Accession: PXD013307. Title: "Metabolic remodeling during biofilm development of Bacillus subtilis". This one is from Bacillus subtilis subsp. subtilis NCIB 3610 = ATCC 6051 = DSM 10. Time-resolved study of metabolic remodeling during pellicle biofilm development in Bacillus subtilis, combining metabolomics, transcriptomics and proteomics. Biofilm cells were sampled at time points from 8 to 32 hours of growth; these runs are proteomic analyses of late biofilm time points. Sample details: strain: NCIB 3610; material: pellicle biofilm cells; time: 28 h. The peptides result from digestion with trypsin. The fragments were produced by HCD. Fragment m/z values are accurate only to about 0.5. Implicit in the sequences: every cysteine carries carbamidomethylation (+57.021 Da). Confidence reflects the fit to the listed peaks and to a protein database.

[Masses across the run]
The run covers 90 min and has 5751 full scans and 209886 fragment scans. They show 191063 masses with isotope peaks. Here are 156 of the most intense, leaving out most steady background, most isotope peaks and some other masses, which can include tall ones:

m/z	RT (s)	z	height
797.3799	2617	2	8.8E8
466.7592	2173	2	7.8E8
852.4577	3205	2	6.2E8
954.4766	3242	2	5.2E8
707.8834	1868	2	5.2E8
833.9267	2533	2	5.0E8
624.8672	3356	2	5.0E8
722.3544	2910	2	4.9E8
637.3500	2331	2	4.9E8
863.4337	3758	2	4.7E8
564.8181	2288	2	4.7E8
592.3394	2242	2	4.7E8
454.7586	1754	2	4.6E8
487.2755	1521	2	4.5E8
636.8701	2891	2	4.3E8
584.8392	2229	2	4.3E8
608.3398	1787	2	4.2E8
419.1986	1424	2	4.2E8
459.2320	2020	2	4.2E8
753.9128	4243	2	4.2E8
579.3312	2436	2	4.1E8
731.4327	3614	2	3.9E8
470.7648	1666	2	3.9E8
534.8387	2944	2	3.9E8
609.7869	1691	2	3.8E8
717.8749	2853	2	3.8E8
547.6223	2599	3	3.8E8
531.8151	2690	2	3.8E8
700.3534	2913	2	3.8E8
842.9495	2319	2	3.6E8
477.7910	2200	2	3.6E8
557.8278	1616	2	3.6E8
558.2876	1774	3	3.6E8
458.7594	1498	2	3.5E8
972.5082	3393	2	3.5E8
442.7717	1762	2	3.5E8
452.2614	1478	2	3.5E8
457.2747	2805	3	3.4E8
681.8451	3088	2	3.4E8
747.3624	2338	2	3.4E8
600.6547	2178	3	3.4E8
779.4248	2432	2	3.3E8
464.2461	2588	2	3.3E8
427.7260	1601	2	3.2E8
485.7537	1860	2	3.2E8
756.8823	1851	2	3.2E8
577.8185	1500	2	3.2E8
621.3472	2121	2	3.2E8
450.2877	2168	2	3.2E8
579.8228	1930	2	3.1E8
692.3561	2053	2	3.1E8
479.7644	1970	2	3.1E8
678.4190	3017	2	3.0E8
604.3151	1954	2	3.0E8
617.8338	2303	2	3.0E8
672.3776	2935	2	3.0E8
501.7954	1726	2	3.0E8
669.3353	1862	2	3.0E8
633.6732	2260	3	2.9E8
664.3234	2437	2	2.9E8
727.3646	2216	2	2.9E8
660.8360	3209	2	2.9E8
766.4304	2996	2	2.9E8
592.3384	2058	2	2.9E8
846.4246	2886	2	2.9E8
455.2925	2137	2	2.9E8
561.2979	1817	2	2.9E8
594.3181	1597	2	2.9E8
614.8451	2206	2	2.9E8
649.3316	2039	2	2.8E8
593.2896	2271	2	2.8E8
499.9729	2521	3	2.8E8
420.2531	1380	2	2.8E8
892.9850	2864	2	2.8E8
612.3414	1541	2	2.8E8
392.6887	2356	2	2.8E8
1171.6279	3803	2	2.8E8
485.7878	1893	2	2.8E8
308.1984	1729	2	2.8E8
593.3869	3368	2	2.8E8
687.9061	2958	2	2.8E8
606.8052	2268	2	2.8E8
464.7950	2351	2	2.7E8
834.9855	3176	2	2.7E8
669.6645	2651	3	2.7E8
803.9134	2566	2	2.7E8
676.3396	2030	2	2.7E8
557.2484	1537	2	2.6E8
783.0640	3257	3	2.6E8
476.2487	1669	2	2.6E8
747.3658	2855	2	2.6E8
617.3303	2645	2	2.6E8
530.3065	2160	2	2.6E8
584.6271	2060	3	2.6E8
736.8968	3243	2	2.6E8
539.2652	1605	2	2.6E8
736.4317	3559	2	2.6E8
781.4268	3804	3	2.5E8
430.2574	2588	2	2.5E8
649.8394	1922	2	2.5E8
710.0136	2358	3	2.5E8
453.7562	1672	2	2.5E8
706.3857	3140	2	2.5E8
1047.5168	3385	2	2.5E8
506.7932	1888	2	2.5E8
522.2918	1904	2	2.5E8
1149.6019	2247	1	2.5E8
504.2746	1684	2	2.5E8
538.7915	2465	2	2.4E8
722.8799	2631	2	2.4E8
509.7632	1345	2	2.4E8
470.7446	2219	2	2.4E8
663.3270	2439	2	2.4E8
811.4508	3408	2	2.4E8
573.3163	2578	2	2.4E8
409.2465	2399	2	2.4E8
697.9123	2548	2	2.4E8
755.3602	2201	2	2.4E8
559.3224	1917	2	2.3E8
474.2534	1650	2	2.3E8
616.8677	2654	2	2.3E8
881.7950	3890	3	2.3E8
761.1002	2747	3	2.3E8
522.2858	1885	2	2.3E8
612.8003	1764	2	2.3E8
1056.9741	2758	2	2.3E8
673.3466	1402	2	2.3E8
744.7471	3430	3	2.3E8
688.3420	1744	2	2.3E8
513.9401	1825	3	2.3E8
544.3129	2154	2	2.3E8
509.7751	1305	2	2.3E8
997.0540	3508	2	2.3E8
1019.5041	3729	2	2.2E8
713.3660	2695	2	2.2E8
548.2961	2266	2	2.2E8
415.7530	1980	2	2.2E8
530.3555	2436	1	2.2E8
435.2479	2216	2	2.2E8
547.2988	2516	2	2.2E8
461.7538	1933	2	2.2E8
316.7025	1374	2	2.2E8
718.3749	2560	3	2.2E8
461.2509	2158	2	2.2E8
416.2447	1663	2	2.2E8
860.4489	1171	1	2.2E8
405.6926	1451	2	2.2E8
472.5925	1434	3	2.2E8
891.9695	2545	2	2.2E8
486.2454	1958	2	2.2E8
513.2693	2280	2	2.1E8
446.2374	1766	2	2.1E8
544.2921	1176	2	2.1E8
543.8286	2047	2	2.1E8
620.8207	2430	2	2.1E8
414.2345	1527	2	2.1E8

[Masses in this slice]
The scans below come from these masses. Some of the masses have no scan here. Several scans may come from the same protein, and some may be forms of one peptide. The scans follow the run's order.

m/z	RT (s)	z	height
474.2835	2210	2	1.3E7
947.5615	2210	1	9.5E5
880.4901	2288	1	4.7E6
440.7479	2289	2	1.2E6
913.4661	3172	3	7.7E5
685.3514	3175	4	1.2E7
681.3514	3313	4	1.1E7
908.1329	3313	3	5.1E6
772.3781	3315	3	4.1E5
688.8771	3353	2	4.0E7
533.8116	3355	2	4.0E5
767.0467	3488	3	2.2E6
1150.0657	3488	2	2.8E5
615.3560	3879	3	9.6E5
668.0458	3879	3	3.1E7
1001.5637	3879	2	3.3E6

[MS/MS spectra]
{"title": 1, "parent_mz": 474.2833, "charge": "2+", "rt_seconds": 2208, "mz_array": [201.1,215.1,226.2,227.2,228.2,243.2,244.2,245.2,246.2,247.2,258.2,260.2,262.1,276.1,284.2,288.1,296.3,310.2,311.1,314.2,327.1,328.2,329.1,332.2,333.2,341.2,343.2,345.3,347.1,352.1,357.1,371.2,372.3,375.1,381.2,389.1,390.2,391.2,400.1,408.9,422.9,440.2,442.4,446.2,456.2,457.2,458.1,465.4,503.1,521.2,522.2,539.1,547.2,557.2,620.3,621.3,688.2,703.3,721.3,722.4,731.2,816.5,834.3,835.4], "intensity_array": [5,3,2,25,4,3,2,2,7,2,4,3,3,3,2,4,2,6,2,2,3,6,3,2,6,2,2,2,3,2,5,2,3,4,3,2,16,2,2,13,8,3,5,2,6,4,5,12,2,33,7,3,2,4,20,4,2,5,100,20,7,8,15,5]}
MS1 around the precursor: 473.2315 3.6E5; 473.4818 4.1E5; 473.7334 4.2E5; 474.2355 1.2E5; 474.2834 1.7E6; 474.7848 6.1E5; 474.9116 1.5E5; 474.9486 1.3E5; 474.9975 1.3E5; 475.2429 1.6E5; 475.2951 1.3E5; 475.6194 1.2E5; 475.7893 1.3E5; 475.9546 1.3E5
Best hit: LLTVMGSVK, very strong
Source protein: UDP-glucose 6-dehydrogenase TuaD (tuaD, O32271)
Ion assignments: 227.2 b2, 246.2 y2, 310.2 b3-H2O, 328.2 b3, 333.2 y3, 390.2 y4, 391.2 y4+i, 408.9 y8-H2O²⁺, 465.4 parent-H2O²⁺, 521.2 y5, 522.2 y5+i, 620.3 y6, 621.3 y6+i, 703.3 y7-H2O, 721.3 y7, 722.4 y7+i, 834.3 y8, 835.4 y8+i

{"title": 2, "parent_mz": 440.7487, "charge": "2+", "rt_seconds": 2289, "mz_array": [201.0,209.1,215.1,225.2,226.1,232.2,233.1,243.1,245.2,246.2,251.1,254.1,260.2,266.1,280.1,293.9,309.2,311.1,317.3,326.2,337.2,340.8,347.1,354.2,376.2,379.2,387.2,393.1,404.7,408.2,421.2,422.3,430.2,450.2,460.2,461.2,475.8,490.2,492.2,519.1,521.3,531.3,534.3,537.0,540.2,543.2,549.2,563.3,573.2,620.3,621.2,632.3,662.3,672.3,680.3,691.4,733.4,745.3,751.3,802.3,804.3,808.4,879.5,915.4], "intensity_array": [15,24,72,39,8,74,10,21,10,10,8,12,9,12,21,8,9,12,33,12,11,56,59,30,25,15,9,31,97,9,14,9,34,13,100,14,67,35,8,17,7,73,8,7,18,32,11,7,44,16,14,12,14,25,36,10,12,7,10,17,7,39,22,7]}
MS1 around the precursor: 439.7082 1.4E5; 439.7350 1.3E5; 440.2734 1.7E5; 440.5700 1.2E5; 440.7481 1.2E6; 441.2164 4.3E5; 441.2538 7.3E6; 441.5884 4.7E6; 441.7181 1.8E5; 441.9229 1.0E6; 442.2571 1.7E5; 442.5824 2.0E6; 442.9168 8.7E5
Best hit: [Gln->pyro-Glu]-QPVIIDGR, very strong
Source protein: UDP-glucose 6-dehydrogenase TuaD (tuaD, O32271)
Ion assignments: 209.1 b2, 232.2 y2, 280.1 a3, 347.1 y3, 421.2 b4, 460.2 y4, 461.2 y4+i, 534.3 b5, 573.2 y5, 632.3 b6-NH3, 672.3 y6

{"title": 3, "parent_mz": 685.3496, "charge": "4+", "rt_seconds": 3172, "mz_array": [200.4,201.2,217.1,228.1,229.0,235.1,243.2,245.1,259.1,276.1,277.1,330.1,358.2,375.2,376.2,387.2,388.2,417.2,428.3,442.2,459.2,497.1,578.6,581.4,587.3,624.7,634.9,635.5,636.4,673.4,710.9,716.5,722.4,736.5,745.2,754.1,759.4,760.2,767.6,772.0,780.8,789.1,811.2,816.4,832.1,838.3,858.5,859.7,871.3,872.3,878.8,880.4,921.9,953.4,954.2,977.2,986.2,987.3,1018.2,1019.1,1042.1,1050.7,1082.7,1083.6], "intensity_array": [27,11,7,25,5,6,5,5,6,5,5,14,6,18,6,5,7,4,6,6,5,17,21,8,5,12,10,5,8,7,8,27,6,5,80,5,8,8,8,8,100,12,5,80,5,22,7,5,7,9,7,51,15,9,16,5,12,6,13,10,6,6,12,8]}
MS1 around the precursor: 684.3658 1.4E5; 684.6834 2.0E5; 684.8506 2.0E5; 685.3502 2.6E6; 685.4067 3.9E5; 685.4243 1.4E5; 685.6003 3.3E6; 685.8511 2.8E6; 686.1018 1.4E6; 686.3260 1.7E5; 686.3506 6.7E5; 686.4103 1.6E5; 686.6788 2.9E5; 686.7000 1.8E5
Best hit: NLFSLEEM[Oxidation]QAAGYIYHSIGRPAVR, very strong
Source protein: UDP-glucose 6-dehydrogenase TuaD (tuaD, O32271)
Ion assignments: 228.1 b2, 358.2 b3-NH3, 375.2 b3, 376.2 b3+i, 428.3 y8²⁺, 442.2 y4, 497.1 y13³⁺ or y9²⁺, 578.6 y10²⁺, 634.9 y11²⁺, 716.5 y12²⁺, 745.2 y13²⁺, 780.8 y14²⁺, 789.1 y21³⁺, 816.4 y15²⁺ or b7-NH3, 880.4 y16²⁺, 953.4 y17²⁺, 986.2 b17²⁺, 1018.2 y18²⁺, 1082.7 y19²⁺

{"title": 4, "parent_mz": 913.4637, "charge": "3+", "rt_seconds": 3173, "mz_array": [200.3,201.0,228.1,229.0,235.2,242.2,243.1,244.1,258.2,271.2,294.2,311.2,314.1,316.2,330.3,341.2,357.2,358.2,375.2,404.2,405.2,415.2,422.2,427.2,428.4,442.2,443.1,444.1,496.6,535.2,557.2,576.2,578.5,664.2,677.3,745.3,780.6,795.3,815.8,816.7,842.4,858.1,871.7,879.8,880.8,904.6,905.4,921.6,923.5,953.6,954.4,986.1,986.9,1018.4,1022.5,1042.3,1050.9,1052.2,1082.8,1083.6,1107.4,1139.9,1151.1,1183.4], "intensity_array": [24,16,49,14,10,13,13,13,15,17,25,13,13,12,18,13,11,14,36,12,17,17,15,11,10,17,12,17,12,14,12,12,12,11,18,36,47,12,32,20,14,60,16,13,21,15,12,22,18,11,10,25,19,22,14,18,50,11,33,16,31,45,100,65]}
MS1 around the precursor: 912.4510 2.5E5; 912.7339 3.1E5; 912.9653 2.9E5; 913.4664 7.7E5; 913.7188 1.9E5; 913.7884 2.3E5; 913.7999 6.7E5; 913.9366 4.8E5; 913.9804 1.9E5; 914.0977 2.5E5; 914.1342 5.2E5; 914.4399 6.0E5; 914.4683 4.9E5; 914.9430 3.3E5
Same neutral mass as scan 3, at another charge and at about the same time. Shared peaks include scan 3's y4, y8²⁺, y10²⁺, y13²⁺, y14²⁺, y17²⁺, y18²⁺ and y19²⁺.
Best hit: NLFSLEEM[Oxidation]QAAGYIYHSIGRPAVR, very strong
Source protein: UDP-glucose 6-dehydrogenase TuaD (tuaD, O32271)
Ion assignments: 228.1 b2, 357.2 b3-H2O, 358.2 b3-NH3, 375.2 b3, 428.4 y8²⁺, 442.2 y4, 578.5 y10²⁺, 745.3 y13²⁺, 780.6 y14²⁺, 815.8 y15²⁺, 879.8 y16²⁺, 953.6 y17²⁺, 986.1 b17²⁺, 1018.4 y18²⁺, 1082.8 y19²⁺

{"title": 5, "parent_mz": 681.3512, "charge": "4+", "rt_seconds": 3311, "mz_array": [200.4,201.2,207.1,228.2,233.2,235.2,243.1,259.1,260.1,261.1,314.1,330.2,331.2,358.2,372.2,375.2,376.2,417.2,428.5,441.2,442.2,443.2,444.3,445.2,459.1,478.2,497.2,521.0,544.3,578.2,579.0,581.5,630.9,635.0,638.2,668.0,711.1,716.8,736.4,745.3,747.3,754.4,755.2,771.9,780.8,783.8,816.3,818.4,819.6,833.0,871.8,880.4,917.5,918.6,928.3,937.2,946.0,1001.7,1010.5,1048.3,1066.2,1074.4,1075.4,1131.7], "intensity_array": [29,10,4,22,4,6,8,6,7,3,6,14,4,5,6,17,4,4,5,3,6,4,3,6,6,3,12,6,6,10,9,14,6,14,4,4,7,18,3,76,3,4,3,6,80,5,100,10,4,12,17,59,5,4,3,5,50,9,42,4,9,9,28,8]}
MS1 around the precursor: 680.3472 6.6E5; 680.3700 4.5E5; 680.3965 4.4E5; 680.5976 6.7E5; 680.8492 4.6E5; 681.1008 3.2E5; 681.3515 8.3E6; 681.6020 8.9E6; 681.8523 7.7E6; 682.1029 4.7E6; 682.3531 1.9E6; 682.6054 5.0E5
Against scan 4, the neutral mass is about 15.99 Da lighter. Shared peaks include scan 4's b2, b3, y4, y10²⁺, y13²⁺, y14²⁺ and y15²⁺.
Best hit: NLFSLEEMQAAGYIYHSIGRPAVR, very strong
Source protein: UDP-glucose 6-dehydrogenase TuaD (tuaD, O32271)
Ion assignments: 228.2 b2, 358.2 b3-NH3, 375.2 b3, 376.2 b3+i, 442.2 y4, 445.2 b4-NH3, 497.2 y13³⁺ or y9²⁺, 578.2 y10²⁺, 635.0 y11²⁺, 716.8 y12²⁺ or y19³⁺, 745.3 y13²⁺, 780.8 y14²⁺, 816.3 y15²⁺, 880.4 y16²⁺, 1074.4 b9-H2O or y19²⁺, 1075.4 b9-NH3

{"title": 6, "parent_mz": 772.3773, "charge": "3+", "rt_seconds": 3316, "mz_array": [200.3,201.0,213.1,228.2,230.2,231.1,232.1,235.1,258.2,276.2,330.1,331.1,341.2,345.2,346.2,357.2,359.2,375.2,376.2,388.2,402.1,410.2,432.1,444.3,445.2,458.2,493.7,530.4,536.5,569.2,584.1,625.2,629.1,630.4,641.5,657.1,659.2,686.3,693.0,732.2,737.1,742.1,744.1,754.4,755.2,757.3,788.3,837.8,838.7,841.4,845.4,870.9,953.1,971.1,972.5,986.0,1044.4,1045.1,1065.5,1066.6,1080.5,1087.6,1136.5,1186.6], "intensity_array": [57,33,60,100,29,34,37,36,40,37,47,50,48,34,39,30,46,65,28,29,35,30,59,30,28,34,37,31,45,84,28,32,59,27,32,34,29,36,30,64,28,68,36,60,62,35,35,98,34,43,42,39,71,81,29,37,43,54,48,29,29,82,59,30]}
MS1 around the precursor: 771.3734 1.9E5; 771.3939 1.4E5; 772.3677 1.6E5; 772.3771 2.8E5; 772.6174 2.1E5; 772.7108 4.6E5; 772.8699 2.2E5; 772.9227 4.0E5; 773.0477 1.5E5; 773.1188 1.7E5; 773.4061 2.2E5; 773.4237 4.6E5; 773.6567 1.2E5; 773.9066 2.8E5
Against scan 4, the neutral mass is about 423.26 Da lighter. The peaks in common include that scan's b2, b3 and b17²⁺. Shifted by that mass, divided by the ion's charge: that scan's y17²⁺ to 742.1 (y13²⁺ here), y19²⁺ to 870.9 (y15²⁺ here).
Best hit: NLFSLEEM[Oxidation]QAAGYIYHSIGR, very strong
Source protein: UDP-glucose 6-dehydrogenase TuaD (tuaD, O32271)
Ion assignments: 228.2 b2, 232.1 y2, 345.2 y3, 357.2 b3-H2O, 375.2 b3, 432.1 y4, 444.3 b4-H2O, 569.2 y5, 732.2 y6, 742.1 y13²⁺, 845.4 y7, 870.9 y15²⁺, 971.1 y17²⁺, 986.0 b17²⁺, 1044.4 y18²⁺, 1065.5 y9, 1066.6 y9+i, 1080.5 a9, 1136.5 y10

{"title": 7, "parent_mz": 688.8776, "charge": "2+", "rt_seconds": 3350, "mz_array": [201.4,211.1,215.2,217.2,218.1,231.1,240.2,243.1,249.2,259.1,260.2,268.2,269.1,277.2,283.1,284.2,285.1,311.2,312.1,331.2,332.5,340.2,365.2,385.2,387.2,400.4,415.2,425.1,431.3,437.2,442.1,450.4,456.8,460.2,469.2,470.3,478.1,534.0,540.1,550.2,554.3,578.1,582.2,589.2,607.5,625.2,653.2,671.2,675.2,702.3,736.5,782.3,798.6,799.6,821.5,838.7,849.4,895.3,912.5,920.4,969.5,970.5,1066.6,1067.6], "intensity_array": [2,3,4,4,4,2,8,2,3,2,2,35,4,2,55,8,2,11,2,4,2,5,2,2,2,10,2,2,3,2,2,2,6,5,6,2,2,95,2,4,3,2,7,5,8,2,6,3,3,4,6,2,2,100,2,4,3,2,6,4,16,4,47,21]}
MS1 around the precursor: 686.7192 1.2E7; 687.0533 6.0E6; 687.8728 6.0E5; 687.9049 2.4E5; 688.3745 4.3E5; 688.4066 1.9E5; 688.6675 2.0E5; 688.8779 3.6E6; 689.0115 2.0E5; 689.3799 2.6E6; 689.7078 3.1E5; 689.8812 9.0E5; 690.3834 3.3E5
Best hit: YFPGLPLEELAK, very strong
Source protein: UDP-glucose 6-dehydrogenase TuaD (tuaD, O32271)
Ion assignments: 218.1 y2, 283.1 a2, 311.2 b2, 331.2 y3, 400.4 y7²⁺, 456.8 y8²⁺, 460.2 y4, 534.0 y10²⁺, 550.2 a5, 589.2 y5, 675.2 b6, 702.3 y6, 799.6 y7, 912.5 y8, 969.5 y9, 970.5 y9+i, 1066.6 y10, 1067.6 y10+i

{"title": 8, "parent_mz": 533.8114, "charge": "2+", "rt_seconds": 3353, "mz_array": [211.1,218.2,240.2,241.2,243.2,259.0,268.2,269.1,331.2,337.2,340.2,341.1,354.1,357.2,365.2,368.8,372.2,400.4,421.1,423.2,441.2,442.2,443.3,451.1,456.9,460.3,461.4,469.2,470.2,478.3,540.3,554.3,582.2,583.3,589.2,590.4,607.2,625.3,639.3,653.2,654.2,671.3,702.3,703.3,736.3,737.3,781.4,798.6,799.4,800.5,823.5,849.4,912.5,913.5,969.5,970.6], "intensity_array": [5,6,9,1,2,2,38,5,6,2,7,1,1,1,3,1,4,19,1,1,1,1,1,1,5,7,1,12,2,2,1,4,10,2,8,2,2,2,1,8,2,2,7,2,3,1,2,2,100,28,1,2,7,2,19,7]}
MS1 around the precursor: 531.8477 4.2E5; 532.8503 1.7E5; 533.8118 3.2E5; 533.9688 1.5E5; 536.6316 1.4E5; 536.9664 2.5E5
Relative to scan 7, the neutral mass is about 310.13 Da lighter. Shared peaks include that scan's y2, y3, y6, y7, y7²⁺, y8, y8²⁺ and y9. Shifted by that mass: that scan's b6 to 365.2 (b4 here).
Best hit: PGLPLEELAK, very strong
Source protein: UDP-glucose 6-dehydrogenase TuaD (tuaD, O32271)
Ion assignments: 218.2 y2, 240.2 a3, 268.2 b3, 331.2 y3, 365.2 b4, 400.4 y7²⁺, 456.9 y8²⁺, 607.2 b6, 702.3 y6, 703.3 y6+i, 736.3 b7, 737.3 b7+i, 781.4 y7-H2O, 799.4 y7, 800.5 y7+i, 912.5 y8, 913.5 y8+i, 969.5 y9, 970.6 y9+i

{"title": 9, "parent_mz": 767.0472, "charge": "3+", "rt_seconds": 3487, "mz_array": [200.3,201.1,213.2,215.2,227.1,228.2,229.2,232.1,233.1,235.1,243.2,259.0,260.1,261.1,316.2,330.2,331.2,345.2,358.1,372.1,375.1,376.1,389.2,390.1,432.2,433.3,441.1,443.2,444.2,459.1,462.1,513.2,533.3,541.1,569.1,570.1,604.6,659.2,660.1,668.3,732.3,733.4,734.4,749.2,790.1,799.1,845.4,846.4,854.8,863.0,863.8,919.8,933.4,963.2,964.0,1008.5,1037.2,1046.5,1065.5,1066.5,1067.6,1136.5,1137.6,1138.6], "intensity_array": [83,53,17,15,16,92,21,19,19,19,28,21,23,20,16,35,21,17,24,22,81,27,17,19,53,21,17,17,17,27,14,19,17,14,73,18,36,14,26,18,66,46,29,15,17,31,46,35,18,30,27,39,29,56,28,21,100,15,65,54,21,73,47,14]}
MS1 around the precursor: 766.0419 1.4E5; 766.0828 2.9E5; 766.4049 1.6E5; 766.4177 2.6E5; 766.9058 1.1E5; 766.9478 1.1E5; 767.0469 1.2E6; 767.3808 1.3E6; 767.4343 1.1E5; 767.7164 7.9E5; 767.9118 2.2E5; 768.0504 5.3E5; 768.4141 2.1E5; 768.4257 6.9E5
Against scan 6, the neutral mass is about 15.99 Da lighter. Shared peaks include that scan's b3, y2, y3, y4, y6, y7, y9 and y10. Moved by the same mass, divided by the ion's charge: that scan's y15²⁺ to 863.0, y17²⁺ to 963.2.
Best hit: NLFSLEEMQAAGYIYHSIGR, very strong
Source protein: UDP-glucose 6-dehydrogenase TuaD (tuaD, O32271)
Ion assignments: 228.2 b2, 232.1 y2, 345.2 y3, 358.1 b3-NH3, 375.1 b3, 376.1 b3+i, 432.2 y4, 433.3 y4+i, 444.2 b4-H2O, 462.1 b4, 533.3 y9²⁺, 569.1 y5 or y10²⁺, 604.6 y11²⁺, 668.3 y12²⁺, 732.3 y6, 845.4 y7, 863.0 y15²⁺, 919.8 y16²⁺, 963.2 y17²⁺, 1008.5 y8, 1065.5 y9, 1066.5 y9+i, 1136.5 y10, 1137.6 y10+i

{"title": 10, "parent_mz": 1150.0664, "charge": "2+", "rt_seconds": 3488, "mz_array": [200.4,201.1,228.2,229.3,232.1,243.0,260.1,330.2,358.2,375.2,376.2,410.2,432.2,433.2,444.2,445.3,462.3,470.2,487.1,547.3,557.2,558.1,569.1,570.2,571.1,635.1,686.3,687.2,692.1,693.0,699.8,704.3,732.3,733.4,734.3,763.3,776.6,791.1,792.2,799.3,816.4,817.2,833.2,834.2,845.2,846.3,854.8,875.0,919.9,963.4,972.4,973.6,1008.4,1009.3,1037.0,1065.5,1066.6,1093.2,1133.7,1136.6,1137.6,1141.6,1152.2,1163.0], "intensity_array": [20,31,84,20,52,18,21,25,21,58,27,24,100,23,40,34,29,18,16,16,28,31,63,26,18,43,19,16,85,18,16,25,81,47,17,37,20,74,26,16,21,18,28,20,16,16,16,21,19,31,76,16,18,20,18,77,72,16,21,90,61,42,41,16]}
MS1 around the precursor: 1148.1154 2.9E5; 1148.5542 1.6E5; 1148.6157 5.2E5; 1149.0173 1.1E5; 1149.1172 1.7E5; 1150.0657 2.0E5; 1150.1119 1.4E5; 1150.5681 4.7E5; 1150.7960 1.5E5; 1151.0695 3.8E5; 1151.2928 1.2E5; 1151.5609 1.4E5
Same neutral mass as scan 9, in a different charge state and at about the same time. The peaks in common include scan 9's b3, b4, y2, y4, y6, y8, y9 and y10.
Best hit: NLFSLEEMQAAGYIYHSIGR, very strong
Source protein: UDP-glucose 6-dehydrogenase TuaD (tuaD, O32271)
Ion assignments: 228.2 b2, 232.1 y2, 375.2 b3, 432.2 y4, 433.2 y4+i, 444.2 b4-H2O, 462.3 b4, 547.3 a5, 557.2 b5-H2O, 569.1 y5 or y10²⁺, 686.3 b6-H2O, 704.3 b6, 732.3 y6, 733.4 y6+i, 816.4 b7-NH3, 1008.4 y8, 1065.5 y9, 1093.2 y19²⁺, 1136.6 y10, 1137.6 y10+i

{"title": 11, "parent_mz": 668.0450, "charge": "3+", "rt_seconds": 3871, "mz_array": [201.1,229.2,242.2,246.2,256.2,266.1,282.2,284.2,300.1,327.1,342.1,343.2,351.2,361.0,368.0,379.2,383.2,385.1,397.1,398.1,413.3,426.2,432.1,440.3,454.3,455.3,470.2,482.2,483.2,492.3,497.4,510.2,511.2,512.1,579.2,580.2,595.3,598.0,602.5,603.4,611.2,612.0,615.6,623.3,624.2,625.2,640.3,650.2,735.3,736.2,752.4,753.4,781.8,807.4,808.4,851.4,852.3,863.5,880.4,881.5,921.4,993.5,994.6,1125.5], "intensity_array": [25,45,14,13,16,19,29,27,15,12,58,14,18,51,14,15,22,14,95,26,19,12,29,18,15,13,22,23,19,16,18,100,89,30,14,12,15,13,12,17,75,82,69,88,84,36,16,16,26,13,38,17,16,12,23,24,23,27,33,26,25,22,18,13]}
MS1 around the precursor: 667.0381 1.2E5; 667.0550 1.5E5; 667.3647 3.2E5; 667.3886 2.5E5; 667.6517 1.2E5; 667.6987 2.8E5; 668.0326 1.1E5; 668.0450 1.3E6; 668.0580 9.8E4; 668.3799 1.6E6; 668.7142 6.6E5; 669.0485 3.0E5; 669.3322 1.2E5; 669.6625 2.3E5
Best hit: SAPALDIIPMLQQLGAHVK, very strong
Source protein: UDP-glucose 6-dehydrogenase TuaD (tuaD, O32271)
Ion assignments: 246.2 y2, 256.2 y5²⁺ or b3, 327.1 b4, 383.2 y3, 454.3 y4, 497.4 y9²⁺, 611.2 y11²⁺, 615.6 y17³⁺, 640.3 a7, 650.2 b7-H2O, 735.3 y7-NH3, 736.2 y7-NH3+i, 752.4 y7, 753.4 y7+i, 781.8 y14²⁺, 880.4 y8, 993.5 y9

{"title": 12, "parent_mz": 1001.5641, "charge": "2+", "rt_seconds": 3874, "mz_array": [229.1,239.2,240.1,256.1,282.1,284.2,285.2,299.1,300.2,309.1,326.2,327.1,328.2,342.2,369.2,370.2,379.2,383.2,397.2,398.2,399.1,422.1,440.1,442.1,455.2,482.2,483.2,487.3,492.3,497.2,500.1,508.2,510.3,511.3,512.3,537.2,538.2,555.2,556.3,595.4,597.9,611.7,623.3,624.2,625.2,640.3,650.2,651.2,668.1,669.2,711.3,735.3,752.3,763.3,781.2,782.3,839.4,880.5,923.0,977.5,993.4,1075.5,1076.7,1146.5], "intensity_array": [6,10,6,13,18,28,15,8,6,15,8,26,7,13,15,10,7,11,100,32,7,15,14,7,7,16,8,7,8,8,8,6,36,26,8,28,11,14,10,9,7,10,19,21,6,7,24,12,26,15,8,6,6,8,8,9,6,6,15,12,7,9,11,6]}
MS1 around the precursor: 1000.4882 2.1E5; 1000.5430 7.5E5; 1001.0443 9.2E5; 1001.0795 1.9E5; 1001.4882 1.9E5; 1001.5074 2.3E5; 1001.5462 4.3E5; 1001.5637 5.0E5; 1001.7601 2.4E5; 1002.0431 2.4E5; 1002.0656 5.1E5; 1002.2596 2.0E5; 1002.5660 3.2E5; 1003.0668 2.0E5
Same neutral mass as scan 11, at another charge and at about the same time. The peaks in common include that scan's b4, y3, y7, y8 and y9²⁺.
Best hit: SAPALDIIPMLQQLGAHVK, very strong
Source protein: UDP-glucose 6-dehydrogenase TuaD (tuaD, O32271)
Ion assignments: 229.1 y2-NH3, 256.1 b3, 299.1 a4, 309.1 b4-H2O, 327.1 b4, 383.2 y3, 422.1 b5-H2O, 440.1 b5, 497.2 y9²⁺, 511.3 y5, 512.3 y5+i, 537.2 b6-H2O, 538.2 b6-H2O+i, 555.2 b6, 624.2 y6, 625.2 y6+i, 640.3 a7, 650.2 b7-H2O, 651.2 b7-H2O+i, 735.3 y7-NH3, 752.3 y7, 763.3 b8-H2O, 880.5 y8

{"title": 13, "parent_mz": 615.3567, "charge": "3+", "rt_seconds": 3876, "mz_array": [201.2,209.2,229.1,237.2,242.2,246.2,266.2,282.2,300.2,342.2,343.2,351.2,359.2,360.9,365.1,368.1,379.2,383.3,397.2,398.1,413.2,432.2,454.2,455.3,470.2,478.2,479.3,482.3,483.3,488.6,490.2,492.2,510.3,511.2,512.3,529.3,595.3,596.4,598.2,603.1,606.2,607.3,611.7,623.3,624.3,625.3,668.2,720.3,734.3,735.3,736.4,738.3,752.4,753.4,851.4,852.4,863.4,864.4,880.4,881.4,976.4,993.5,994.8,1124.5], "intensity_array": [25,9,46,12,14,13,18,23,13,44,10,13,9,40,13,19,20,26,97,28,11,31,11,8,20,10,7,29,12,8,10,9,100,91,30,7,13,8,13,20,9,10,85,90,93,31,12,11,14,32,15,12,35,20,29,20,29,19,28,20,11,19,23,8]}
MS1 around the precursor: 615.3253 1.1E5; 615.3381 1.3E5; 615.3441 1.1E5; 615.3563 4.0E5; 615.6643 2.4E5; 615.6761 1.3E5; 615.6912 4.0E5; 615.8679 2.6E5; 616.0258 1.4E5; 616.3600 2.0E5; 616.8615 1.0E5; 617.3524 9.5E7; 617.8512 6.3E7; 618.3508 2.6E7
Relative to scan 11, this peptide measures about 158.06 Da lighter. The two peak together, so the shorter may have broken off the longer in the ion source. Recurring here: scan 11's y2, y3, y4, y7, y8, y9 and y11²⁺.
Best hit: PALDIIPMLQQLGAHVK, very strong
Source protein: UDP-glucose 6-dehydrogenase TuaD (tuaD, O32271)
Ion assignments: 229.1 y2-NH3, 246.2 y2, 282.2 b3, 365.1 y3-H2O, 379.2 b4-H2O, 383.3 y3, 397.2 b4, 398.1 b4+i, 454.2 y4, 492.2 b5-H2O, 510.3 b5, 511.2 y5, 512.3 y5+i, 595.3 a6, 607.3 y6-NH3, 611.7 y11²⁺, 623.3 b6, 624.3 y6, 625.3 y6+i, 720.3 b7, 734.3 y7-H2O, 735.3 y7-NH3, 736.4 y7-NH3+i, 752.4 y7, 753.4 y7+i, 851.4 b8, 852.4 b8+i, 863.4 y8-NH3, 864.4 y8-NH3+i, 880.4 y8, 881.4 y8+i, 993.5 y9, 1124.5 y10

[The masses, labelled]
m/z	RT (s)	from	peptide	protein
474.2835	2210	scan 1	LLTVMGSVK	tuaD
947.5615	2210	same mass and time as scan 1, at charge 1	LLTVMGSVK	tuaD
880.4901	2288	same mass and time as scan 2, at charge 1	[Gln->pyro-Glu]-QPVIIDGR	tuaD
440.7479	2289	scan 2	[Gln->pyro-Glu]-QPVIIDGR	tuaD
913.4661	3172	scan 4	NLFSLEEM[Oxidation]QAAGYIYHSIGRPAVR	tuaD
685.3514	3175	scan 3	NLFSLEEM[Oxidation]QAAGYIYHSIGRPAVR	tuaD
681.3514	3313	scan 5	NLFSLEEMQAAGYIYHSIGRPAVR	tuaD
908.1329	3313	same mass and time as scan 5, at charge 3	NLFSLEEMQAAGYIYHSIGRPAVR	tuaD
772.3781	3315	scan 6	NLFSLEEM[Oxidation]QAAGYIYHSIGR	tuaD
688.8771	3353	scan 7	YFPGLPLEELAK	tuaD
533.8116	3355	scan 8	PGLPLEELAK	tuaD
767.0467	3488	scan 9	NLFSLEEMQAAGYIYHSIGR	tuaD
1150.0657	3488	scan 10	NLFSLEEMQAAGYIYHSIGR	tuaD
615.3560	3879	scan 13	PALDIIPMLQQLGAHVK	tuaD
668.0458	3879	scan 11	SAPALDIIPMLQQLGAHVK	tuaD
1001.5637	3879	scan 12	SAPALDIIPMLQQLGAHVK	tuaD

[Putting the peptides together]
- Scans 1, 2, 3, 4, 5, 6, 7, 8, 9, 10, 11, 12 and 13: 8 peptides of UDP-glucose 6-dehydrogenase TuaD (tuaD, O32271). These scans cover residues 301-309, 329-347, 404-435 and 443-454 of its 461 residues.